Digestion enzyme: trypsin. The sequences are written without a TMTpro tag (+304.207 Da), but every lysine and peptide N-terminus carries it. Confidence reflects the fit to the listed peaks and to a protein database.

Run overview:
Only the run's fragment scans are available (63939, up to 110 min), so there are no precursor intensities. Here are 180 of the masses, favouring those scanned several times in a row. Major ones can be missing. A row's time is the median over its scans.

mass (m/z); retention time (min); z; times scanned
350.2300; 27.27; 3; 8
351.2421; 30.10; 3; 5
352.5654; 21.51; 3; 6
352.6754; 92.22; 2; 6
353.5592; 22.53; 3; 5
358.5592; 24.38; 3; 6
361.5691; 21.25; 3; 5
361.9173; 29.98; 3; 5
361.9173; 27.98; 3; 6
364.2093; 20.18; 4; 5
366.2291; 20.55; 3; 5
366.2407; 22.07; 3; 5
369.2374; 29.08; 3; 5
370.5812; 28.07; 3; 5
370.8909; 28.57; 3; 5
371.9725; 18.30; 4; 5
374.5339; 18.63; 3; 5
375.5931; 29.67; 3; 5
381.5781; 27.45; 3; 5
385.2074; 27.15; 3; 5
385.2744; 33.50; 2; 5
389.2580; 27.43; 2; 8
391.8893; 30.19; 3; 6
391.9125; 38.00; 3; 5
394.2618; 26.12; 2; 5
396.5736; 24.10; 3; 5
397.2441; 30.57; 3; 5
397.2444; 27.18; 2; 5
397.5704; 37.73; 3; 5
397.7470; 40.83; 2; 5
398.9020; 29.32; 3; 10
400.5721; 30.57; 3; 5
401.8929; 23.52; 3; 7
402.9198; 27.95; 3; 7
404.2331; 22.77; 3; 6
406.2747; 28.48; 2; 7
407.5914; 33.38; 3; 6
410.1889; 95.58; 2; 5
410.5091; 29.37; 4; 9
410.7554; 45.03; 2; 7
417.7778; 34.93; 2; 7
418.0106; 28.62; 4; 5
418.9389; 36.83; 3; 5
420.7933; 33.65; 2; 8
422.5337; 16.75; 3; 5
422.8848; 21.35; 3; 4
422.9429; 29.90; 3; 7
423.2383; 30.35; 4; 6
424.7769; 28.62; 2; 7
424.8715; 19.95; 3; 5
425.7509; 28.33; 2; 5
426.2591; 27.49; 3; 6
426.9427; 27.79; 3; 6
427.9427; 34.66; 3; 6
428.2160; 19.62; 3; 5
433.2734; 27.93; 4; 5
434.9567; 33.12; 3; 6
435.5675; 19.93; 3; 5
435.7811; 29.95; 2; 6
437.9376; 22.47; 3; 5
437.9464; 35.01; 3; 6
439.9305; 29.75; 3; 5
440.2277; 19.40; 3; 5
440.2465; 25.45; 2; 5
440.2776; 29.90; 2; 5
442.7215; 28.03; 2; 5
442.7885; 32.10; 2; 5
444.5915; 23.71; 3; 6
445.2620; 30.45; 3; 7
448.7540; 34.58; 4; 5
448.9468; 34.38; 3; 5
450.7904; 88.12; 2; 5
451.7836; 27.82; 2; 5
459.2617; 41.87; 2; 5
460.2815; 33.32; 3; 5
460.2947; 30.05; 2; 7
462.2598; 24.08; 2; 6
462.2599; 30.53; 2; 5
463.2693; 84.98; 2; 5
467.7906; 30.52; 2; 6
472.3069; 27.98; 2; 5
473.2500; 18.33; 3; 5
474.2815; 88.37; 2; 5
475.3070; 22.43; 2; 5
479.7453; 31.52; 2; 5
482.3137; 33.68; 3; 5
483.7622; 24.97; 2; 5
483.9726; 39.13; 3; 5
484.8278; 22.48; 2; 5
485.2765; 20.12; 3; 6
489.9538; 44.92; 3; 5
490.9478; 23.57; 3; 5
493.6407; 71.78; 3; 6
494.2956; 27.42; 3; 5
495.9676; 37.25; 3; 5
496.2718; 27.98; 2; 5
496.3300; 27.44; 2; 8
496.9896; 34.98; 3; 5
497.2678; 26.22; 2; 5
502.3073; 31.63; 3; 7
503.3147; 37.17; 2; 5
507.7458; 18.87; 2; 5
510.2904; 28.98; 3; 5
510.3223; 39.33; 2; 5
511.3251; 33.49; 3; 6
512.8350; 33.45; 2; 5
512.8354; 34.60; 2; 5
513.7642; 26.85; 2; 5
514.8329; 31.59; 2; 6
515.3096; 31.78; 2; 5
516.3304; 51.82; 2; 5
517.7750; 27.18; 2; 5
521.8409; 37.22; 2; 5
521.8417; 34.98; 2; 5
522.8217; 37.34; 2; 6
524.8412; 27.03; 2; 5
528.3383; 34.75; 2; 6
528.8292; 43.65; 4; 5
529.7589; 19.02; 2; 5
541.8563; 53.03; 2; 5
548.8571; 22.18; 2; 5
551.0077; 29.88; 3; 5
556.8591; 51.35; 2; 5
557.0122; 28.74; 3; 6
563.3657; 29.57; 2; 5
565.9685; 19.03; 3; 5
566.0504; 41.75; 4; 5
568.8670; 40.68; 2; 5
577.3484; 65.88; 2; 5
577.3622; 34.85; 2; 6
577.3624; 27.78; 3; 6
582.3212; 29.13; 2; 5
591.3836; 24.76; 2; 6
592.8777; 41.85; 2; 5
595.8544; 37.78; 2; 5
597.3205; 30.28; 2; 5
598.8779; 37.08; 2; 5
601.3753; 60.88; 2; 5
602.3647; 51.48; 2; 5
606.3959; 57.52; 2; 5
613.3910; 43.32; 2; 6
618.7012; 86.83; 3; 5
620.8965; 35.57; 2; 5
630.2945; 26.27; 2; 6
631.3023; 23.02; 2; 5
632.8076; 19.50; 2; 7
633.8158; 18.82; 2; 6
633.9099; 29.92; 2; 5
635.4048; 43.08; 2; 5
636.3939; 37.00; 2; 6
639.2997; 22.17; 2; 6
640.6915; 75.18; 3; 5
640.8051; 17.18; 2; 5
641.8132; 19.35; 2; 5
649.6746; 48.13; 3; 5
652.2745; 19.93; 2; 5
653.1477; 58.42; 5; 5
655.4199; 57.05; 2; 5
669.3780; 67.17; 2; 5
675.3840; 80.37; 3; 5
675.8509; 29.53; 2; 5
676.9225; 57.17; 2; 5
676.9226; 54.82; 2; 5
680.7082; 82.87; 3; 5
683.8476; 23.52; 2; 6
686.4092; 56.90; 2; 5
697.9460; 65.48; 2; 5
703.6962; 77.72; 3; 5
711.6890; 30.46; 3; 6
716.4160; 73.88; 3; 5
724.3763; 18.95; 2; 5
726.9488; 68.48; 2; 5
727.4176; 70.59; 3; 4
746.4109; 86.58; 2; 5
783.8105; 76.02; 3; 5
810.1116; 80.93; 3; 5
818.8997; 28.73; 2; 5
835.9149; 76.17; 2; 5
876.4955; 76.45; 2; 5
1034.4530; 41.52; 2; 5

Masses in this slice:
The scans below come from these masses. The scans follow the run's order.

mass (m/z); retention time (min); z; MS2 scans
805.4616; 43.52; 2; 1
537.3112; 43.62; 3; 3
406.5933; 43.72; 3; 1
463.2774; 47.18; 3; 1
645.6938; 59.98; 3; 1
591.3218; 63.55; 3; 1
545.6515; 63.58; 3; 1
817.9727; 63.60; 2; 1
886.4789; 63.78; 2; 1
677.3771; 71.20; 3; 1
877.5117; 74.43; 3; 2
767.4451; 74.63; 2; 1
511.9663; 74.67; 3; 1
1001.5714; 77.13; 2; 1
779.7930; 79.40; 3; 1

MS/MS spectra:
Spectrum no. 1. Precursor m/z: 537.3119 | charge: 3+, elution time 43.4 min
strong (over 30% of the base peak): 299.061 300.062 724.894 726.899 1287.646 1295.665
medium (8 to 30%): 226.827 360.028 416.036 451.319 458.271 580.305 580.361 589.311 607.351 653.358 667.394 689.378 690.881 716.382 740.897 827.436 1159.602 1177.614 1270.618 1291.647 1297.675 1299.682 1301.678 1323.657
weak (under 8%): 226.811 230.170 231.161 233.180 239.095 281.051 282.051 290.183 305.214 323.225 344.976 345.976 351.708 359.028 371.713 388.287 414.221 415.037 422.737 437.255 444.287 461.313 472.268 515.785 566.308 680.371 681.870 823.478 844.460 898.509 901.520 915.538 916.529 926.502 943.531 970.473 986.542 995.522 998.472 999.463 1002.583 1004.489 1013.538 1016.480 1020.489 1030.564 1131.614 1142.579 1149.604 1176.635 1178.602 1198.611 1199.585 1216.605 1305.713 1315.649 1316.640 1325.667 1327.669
Top candidate: RYYGVSEK [almost certain, 99%]
Marked peaks: 231.161 [b1++]; 305.214 [whole tag]; 414.221 [b4-NH3++]; 422.737 [b4++]; 451.319 [y1+]; 461.313 [b1+]; 472.268 [b5++]; 515.785 [b6++]; 566.308 [y7-H2O++]; 580.305 [b7++]; 580.361 [y2+]; 607.351 [b2-NH3+]; 667.394 [y3+]; 823.478 [y5+]; 827.436 [b4-NH3+]; 844.460 [b4+]; 915.538 [a5+]; 926.502 [b5-NH3+]; 943.531 [b5+]; 986.542 [y6+]; 1013.538 [b6-NH3+]; 1030.564 [b6+]; 1131.614 [a7+]; 1142.579 [b7-NH3+]; 1149.604 [y7+]; 1159.602 [b7+]

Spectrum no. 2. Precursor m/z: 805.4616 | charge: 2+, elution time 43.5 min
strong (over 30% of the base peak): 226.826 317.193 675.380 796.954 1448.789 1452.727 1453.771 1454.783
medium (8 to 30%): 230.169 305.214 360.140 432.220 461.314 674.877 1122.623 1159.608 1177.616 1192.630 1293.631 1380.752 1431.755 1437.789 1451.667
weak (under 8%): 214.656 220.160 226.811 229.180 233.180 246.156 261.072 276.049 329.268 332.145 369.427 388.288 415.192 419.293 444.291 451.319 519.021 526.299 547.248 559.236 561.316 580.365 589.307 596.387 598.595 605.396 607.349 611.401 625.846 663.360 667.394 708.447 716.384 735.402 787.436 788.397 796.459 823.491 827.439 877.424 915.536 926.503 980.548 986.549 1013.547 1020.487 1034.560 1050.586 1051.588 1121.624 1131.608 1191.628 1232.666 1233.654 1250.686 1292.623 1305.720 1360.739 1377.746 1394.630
The same neutral mass as scan 1, at another charge and at about the same time. Recurring here: scan 1's b1+, b7+, y1+, y2+, y3+, y5+ and y6+.
Top candidate: RYYGVSEK [highly likely, 90%]
Marked peaks: 305.214 [whole tag]; 451.319 [y1+]; 461.314 [b1+]; 580.365 [y2+]; 596.387 [a2+]; 607.349 [b2-NH3+]; 667.394 [y3+]; 787.436 [b3+]; 796.459 [parent-H2O++]; 796.954 [parent-NH3++]; 823.491 [y5+]; 827.439 [b4-NH3+]; 926.503 [b5-NH3+]; 986.549 [y6+]; 1013.547 [b6-NH3+]; 1131.608 [y7-H2O+]; 1159.608 [b7+]

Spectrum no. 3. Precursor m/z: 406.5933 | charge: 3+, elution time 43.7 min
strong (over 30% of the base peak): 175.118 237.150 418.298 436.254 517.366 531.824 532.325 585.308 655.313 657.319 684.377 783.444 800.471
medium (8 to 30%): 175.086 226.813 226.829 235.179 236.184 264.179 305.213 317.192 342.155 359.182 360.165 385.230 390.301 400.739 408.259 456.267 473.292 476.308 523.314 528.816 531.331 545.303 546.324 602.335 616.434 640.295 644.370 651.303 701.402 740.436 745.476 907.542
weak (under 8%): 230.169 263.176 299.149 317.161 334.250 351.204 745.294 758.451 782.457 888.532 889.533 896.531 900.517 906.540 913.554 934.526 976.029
Top candidate: IVVEAARR [almost certain, 99%]
Marked peaks: 175.118 [y1+]; 237.150 [y4++]; 305.213 [whole tag]; 351.204 [y6++]; 385.230 [y3-NH3+]; 390.301 [a1+]; 400.739 [y7++]; 418.298 [b1+]; 456.267 [y4-NH3+]; 473.292 [y4+]; 517.366 [b2+]; 585.308 [y5-NH3+]; 602.335 [y5+]; 616.434 [b3+]; 684.377 [y6-NH3+]; 701.402 [y6+]; 745.476 [b4+]; 782.457 [y7-H2O+]; 783.444 [y7-NH3+]; 800.471 [y7+]

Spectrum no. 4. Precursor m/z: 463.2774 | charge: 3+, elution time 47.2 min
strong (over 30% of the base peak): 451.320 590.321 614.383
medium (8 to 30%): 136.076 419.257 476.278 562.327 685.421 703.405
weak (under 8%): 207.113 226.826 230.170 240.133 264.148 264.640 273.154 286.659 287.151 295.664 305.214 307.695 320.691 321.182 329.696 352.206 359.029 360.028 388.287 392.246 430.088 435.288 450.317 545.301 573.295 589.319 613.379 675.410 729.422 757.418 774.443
Top candidate: NGNLAYK [almost certain, 99%]
Marked peaks: 136.076 [immonium Y]; 305.214 [whole tag]; 307.695 [y2++]; 419.257 [b1+]; 451.320 [y1+]; 476.278 [b2+]; 562.327 [a3+]; 573.295 [b3-NH3+]; 590.321 [b3+]; 614.383 [y2+]; 675.410 [a4+]; 685.421 [y3+]; 703.405 [b4+]; 757.418 [b5-NH3+]; 774.443 [b5+]

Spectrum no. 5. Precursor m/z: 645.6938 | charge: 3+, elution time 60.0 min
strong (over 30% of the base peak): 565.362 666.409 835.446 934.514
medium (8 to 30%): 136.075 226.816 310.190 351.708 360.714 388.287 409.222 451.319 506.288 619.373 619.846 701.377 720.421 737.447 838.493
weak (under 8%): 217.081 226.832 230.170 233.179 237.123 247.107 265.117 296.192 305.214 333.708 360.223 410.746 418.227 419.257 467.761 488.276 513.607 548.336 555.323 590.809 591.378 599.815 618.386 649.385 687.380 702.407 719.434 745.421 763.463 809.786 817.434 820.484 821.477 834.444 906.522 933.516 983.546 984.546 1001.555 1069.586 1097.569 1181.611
Top candidate: NSLTDVYTATNK [almost certain, 99%]
Marked peaks: 136.075 [immonium Y]; 217.081 [TD internal]; 237.123 [YT-CO internal]; 247.107 [YT-H2O internal]; 265.117 [YT internal]; 305.214 [whole tag]; 333.708 [y3++]; 360.223 [y4-H2O++]; 360.714 [y4-NH3++]; 410.746 [y5-H2O++]; 419.257 [b1+]; 451.319 [y1+]; 488.276 [b2-H2O+]; 506.288 [b2+]; 548.336 [y2-NH3+]; 565.362 [y2+]; 591.378 [a3+]; 599.815 [y8-NH3++]; 619.373 [b3+]; 649.385 [y3-NH3+]; 666.409 [y3+]; 702.407 [b4-H2O+]; 719.434 [y4-H2O+]; 720.421 [b4+]; 737.447 [y4+]; 817.434 [b5-H2O+]; 820.484 [y5-H2O+]; 835.446 [b5+]; 838.493 [y5+]; 906.522 [a6+]; 934.514 [b6+]; 983.546 [y6-H2O+]; 1001.555 [y6+]; 1069.586 [a7+]; 1097.569 [b7+]

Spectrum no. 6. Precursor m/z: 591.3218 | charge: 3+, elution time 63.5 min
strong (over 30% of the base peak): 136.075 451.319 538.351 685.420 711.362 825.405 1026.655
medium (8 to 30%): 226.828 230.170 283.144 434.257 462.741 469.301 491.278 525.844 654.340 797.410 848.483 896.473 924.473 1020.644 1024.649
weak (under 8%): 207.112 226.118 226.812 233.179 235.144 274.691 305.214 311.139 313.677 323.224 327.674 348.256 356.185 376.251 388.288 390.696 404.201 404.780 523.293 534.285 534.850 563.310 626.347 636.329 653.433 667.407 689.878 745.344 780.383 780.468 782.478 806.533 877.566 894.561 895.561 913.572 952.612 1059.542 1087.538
Top candidate: EGYGNVYFSK [almost certain, 99%]
Marked peaks: 136.075 [immonium Y]; 283.144 [YF-CO internal]; 305.214 [whole tag]; 311.139 [YF internal]; 434.257 [b1+]; 451.319 [y1+]; 491.278 [b2+]; 538.351 [y2+]; 626.347 [a3+]; 636.329 [b3-H2O+]; 654.340 [b3+]; 667.407 [y3-H2O+]; 685.420 [y3+]; 711.362 [b4+]; 797.410 [a5+]; 825.405 [b5+]; 848.483 [y4+]; 896.473 [a6+]; 924.473 [b6+]; 1059.542 [a7+]; 1087.538 [b7+]

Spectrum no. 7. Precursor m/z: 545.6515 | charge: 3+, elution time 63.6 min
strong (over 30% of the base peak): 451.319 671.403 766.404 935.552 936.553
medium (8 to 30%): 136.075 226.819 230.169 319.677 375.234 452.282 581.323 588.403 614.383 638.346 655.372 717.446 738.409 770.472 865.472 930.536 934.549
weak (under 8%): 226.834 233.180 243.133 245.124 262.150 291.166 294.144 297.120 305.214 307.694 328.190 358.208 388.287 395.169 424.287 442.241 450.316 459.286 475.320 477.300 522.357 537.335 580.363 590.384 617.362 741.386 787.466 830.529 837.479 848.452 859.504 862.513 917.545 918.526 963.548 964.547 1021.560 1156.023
Top candidate: FEGQVVGYK [almost certain, 99%]
Marked peaks: 136.075 [immonium Y]; 305.214 [whole tag]; 307.694 [y2++]; 424.287 [a1+]; 451.319 [y1+]; 452.282 [b1+]; 581.323 [b2+]; 614.383 [y2+]; 638.346 [b3+]; 671.403 [y3+]; 738.409 [a4+]; 766.404 [b4+]; 770.472 [y4+]; 837.479 [a5+]; 848.452 [b5-NH3+]; 865.472 [b5+]; 964.547 [b6+]; 1021.560 [b7+]

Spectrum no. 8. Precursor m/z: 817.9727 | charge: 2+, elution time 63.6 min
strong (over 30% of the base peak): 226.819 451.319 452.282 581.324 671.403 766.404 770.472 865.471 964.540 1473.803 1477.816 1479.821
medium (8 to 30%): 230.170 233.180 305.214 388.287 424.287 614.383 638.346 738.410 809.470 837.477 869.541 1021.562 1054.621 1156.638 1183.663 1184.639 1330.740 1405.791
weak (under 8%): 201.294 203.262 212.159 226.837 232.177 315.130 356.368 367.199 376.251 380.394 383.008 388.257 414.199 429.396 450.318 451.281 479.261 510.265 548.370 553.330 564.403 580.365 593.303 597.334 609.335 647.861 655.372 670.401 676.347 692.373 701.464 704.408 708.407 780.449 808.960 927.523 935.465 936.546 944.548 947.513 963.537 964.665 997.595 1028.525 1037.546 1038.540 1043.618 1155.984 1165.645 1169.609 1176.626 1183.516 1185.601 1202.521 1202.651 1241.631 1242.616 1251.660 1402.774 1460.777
The same neutral mass as scan 7, in a different charge state and at about the same time. Shared peaks include that scan's b4+, b5+, b6+, b7+, y1+, y2+, y3+ and y4+.
Top candidate: FEGQVVGYK [almost certain, 99%]
Marked peaks: 305.214 [whole tag]; 315.130 [EGQ internal]; 414.199 [EGQV internal]; 424.287 [a1+]; 451.319 [y1+]; 452.282 [b1+]; 553.330 [a2+]; 581.324 [b2+]; 614.383 [y2+]; 638.346 [b3+]; 671.403 [y3+]; 738.410 [a4+]; 766.404 [b4+]; 770.472 [y4+]; 808.960 [parent-H2O++]; 837.477 [a5+]; 865.471 [b5+]; 869.541 [y5+]; 936.546 [a6+]; 947.513 [b6-NH3+]; 964.540 [b6+]; 997.595 [y6+]; 1021.562 [b7+]; 1054.621 [y7+]; 1165.645 [y8-H2O+]; 1183.663 [y8+]

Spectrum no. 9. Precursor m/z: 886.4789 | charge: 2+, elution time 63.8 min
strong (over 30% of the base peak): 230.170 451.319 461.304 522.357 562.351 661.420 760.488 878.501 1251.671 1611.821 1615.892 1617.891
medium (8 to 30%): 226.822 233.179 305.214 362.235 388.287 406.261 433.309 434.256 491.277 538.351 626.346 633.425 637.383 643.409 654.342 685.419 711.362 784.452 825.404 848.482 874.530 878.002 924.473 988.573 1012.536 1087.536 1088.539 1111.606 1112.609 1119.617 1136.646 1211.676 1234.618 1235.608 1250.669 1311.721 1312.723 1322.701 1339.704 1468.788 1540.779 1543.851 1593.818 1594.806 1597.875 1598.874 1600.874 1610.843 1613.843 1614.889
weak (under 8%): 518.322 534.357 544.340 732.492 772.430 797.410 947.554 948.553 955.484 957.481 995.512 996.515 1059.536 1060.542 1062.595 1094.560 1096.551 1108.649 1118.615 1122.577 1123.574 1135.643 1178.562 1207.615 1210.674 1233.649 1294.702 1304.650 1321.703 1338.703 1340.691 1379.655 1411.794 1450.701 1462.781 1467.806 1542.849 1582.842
Same neutral mass as scan 6, at another charge and at about the same time. Shared peaks include scan 6's b4+, b5+, b6+, b7+, y1+, y2+, y3+ and y4+.
Top candidate: EGYGNVYFSK [almost certain, 99%]
Marked peaks: 305.214 [whole tag]; 406.261 [a1+]; 433.309 [y1-H2O+]; 434.256 [b1+]; 451.319 [y1+]; 491.277 [b2+]; 538.351 [y2+]; 626.346 [a3+]; 654.342 [b3+]; 685.419 [y3+]; 711.362 [b4+]; 797.410 [a5+]; 825.404 [b5+]; 848.482 [y4+]; 924.473 [b6+]; 947.554 [y5+]; 1059.536 [a7+]; 1060.542 [a7+ 13C]; 1087.536 [b7+]; 1118.615 [y7+]; 1119.617 [y7+ 13C]; 1338.703 [y9+]
Probable second peptide in the scan: GVTVVNNFDAK, 2+, precursor 886.51. Ions: 461.304 [b2+]; 522.357 [y2+]; 562.351 [b3+]; 637.383 [y3+]; 661.420 [b4+]; 760.488 [b5+]; 784.452 [y4+]; 874.530 [b6+]; 988.573 [b7+]; 1012.536 [y6+]; 1111.606 [y7+]; 1135.643 [b8+]; 1210.674 [y8+]; 1250.669 [b9+]; 1311.721 [y9+]; 1321.703 [b10+]

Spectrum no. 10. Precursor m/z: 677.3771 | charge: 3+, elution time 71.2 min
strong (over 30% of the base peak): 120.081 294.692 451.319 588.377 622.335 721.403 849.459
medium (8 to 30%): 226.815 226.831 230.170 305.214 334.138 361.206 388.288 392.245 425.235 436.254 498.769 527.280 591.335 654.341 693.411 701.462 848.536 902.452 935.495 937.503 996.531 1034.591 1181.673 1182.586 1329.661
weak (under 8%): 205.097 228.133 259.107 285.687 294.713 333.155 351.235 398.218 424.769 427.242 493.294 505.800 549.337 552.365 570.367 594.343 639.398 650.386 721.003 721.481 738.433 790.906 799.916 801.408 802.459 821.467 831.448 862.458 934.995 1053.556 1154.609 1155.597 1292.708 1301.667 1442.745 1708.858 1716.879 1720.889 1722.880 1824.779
Top candidate: STEVQFGEFIHK [almost certain, 99%]
Marked peaks: 120.081 [immonium F]; 205.097 [FG internal]; 228.133 [VQ internal]; 294.692 [y2++]; 305.214 [whole tag]; 333.155 [QFG internal]; 334.138 [FGE internal]; 351.235 [y3++]; 392.245 [b1+]; 398.218 [FIH internal]; 424.769 [y4++]; 451.319 [y1+]; 493.294 [b2+]; 570.367 [y2-H2O+]; 588.377 [y2+]; 591.335 [y7++]; 594.343 [a3+]; 622.335 [b3+]; 693.411 [a4+]; 701.462 [y3+]; 721.403 [b4+]; 821.467 [a5+]; 831.448 [b5-H2O+]; 848.536 [y4+]; 849.459 [b5+]; 996.531 [b6+]; 1034.591 [y6+]; 1053.556 [b7+]; 1182.586 [b8+]; 1301.667 [a9+]; 1329.661 [b9+]; 1442.745 [b10+]

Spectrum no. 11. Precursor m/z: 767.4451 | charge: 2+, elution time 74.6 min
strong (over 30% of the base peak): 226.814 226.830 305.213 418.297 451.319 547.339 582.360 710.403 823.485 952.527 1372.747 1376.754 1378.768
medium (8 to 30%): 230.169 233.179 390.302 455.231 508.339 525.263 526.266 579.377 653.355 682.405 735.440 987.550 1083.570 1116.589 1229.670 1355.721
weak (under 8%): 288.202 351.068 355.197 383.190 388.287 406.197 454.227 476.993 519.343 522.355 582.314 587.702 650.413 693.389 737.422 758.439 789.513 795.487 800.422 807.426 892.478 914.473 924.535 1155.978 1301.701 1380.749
Top candidate: LEYIEMK [almost certain, 99%]
Marked peaks: 305.213 [whole tag]; 390.302 [a1+]; 406.197 [EYI internal]; 418.297 [b1+]; 451.319 [y1+]; 519.343 [a2+]; 547.339 [b2+]; 582.360 [y2+]; 682.405 [a3+]; 693.389 [y3-H2O+]; 710.403 [b3+]; 758.439 [parent-H2O++]; 795.487 [a4+]; 823.485 [b4+]; 924.535 [a5+]; 952.527 [b5+]; 987.550 [y5+]; 1083.570 [b6+]; 1116.589 [y6+]

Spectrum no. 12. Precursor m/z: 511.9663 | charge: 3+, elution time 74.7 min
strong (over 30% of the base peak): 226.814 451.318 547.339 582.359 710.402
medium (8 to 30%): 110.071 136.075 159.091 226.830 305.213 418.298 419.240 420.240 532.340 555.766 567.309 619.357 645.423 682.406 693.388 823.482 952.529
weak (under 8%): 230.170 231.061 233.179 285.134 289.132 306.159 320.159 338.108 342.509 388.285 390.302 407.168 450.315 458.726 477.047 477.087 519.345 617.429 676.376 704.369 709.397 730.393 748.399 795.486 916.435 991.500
Same neutral mass as scan 11, at another charge and at about the same time. Shared peaks include that scan's b1+, b2+, b3+, b4+, b5+, y1+ and y2+.
Top candidate: LEYIEMK [almost certain, 99%]
Marked peaks: 136.075 [immonium Y]; 305.213 [whole tag]; 390.302 [a1+]; 418.298 [b1+]; 451.318 [y1+]; 519.345 [a2+]; 547.339 [b2+]; 582.359 [y2+]; 682.406 [a3+]; 693.388 [y3-H2O+]; 710.402 [b3+]; 795.486 [a4+]; 823.482 [b4+]; 952.529 [b5+]
Probable second peptide in the scan: DFHPDHGWESLLMR, 4+, precursor 511.76. Ions: 306.159 [y2+]; 419.240 [y3+]; 567.309 [b2+]; 619.357 [y5+]; 704.369 [b3+]; 748.399 [y6+]; 991.500 [y8+]

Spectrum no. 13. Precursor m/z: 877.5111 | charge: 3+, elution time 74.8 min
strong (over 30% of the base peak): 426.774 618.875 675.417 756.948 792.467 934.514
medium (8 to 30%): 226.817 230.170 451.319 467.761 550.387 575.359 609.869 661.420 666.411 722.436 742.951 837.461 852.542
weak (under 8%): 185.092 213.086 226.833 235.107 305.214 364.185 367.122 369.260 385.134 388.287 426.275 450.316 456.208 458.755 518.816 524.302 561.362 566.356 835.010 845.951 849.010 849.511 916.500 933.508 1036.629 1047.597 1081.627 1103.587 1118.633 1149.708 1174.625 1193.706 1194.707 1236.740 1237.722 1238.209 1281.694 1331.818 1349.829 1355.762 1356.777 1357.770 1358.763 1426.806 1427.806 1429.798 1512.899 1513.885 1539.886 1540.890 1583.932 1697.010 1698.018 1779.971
Top candidate: KDPSLSLYAIPDGDVK [almost certain, 99%]
Marked peaks: 185.092 [PS internal]; 213.086 [DP internal]; 235.107 [YA internal]; 305.214 [whole tag]; 364.185 [SLY internal]; 369.260 [b1++]; 385.134 [PDGD internal]; 426.774 [b2++]; 451.319 [y1+]; 458.755 [y6-H2O++]; 467.761 [y6++]; 518.816 [b4++]; 524.302 [y7++]; 550.387 [y2+]; 566.356 [b5-H2O++]; 575.359 [b5++]; 609.869 [b6-H2O++]; 618.875 [b6++]; 666.411 [b7-H2O++]; 675.417 [b7++]; 722.436 [y4+]; 756.948 [b8++]; 792.467 [b9++]; 837.461 [y5+]; 849.010 [b10++]; 849.511 [b10++ 13C]; 852.542 [b2+]; 916.500 [y6-H2O+]; 934.514 [y6+]; 1036.629 [b4+]; 1047.597 [y7+]; 1118.633 [y8+]; 1149.708 [b5+]; 1236.740 [b6+]; 1281.694 [y9+]; 1331.818 [b7-H2O+]; 1349.829 [b7+]; 1512.899 [b8+]; 1583.932 [b9+]; 1697.010 [b10+]; 1698.018 [b10+ 13C]

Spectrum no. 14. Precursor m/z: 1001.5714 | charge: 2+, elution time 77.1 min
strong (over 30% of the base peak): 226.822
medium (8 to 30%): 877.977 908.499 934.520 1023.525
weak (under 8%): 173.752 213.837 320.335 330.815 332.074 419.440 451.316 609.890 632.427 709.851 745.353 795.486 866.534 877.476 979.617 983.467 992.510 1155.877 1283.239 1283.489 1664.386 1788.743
Top candidate: TLLYAIN[+0.9840]GGVDEK [highly likely, 90%]
Marked peaks: 451.316 [y1+]; 632.427 [b3+]; 795.486 [b4+]; 866.534 [b5+]; 908.499 [y6+]; 979.617 [b6+]; 1023.525 [y7+]

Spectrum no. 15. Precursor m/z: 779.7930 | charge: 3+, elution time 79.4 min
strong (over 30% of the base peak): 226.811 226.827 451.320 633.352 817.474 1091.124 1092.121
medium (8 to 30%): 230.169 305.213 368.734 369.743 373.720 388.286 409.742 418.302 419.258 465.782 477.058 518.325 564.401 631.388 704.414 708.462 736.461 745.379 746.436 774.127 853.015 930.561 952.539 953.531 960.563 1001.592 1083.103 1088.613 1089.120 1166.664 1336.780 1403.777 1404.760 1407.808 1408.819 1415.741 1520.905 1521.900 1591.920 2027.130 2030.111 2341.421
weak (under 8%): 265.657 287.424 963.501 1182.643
Top candidate: NVDLALAGITITDERK [almost certain, 99%]
Marked peaks: 305.213 [whole tag]; 368.734 [y3++]; 419.258 [b1+]; 451.320 [y1+]; 518.325 [b2+]; 633.352 [b3+]; 704.414 [y10++]; 736.461 [y3+]; 746.436 [b4+]; 774.127 [parent-NH3+++]; 817.474 [b5+]; 853.015 [y13++]; 930.561 [b6+]; 952.539 [y5+]; 1001.592 [b7+]; 1166.664 [y7+]; 1336.780 [y9+]; 1407.808 [y10+]; 1408.819 [y10+ 13C]; 1520.905 [y11+]; 1521.900 [y11+ 13C]; 1591.920 [y12+]

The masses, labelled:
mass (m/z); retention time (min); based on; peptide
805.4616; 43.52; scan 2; RYYGVSEK
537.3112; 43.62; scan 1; RYYGVSEK
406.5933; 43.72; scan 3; IVVEAARR
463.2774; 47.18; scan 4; NGNLAYK
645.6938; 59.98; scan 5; NSLTDVYTATNK
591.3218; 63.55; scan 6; EGYGNVYFSK
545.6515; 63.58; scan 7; FEGQVVGYK
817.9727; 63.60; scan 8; FEGQVVGYK
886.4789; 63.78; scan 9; EGYGNVYFSK
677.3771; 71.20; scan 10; STEVQFGEFIHK
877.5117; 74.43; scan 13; KDPSLSLYAIPDGDVK
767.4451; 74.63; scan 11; LEYIEMK
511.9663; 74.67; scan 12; LEYIEMK
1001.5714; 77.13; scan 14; TLLYAIN[+0.9840]GGVDEK
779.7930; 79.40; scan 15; NVDLALAGITITDERK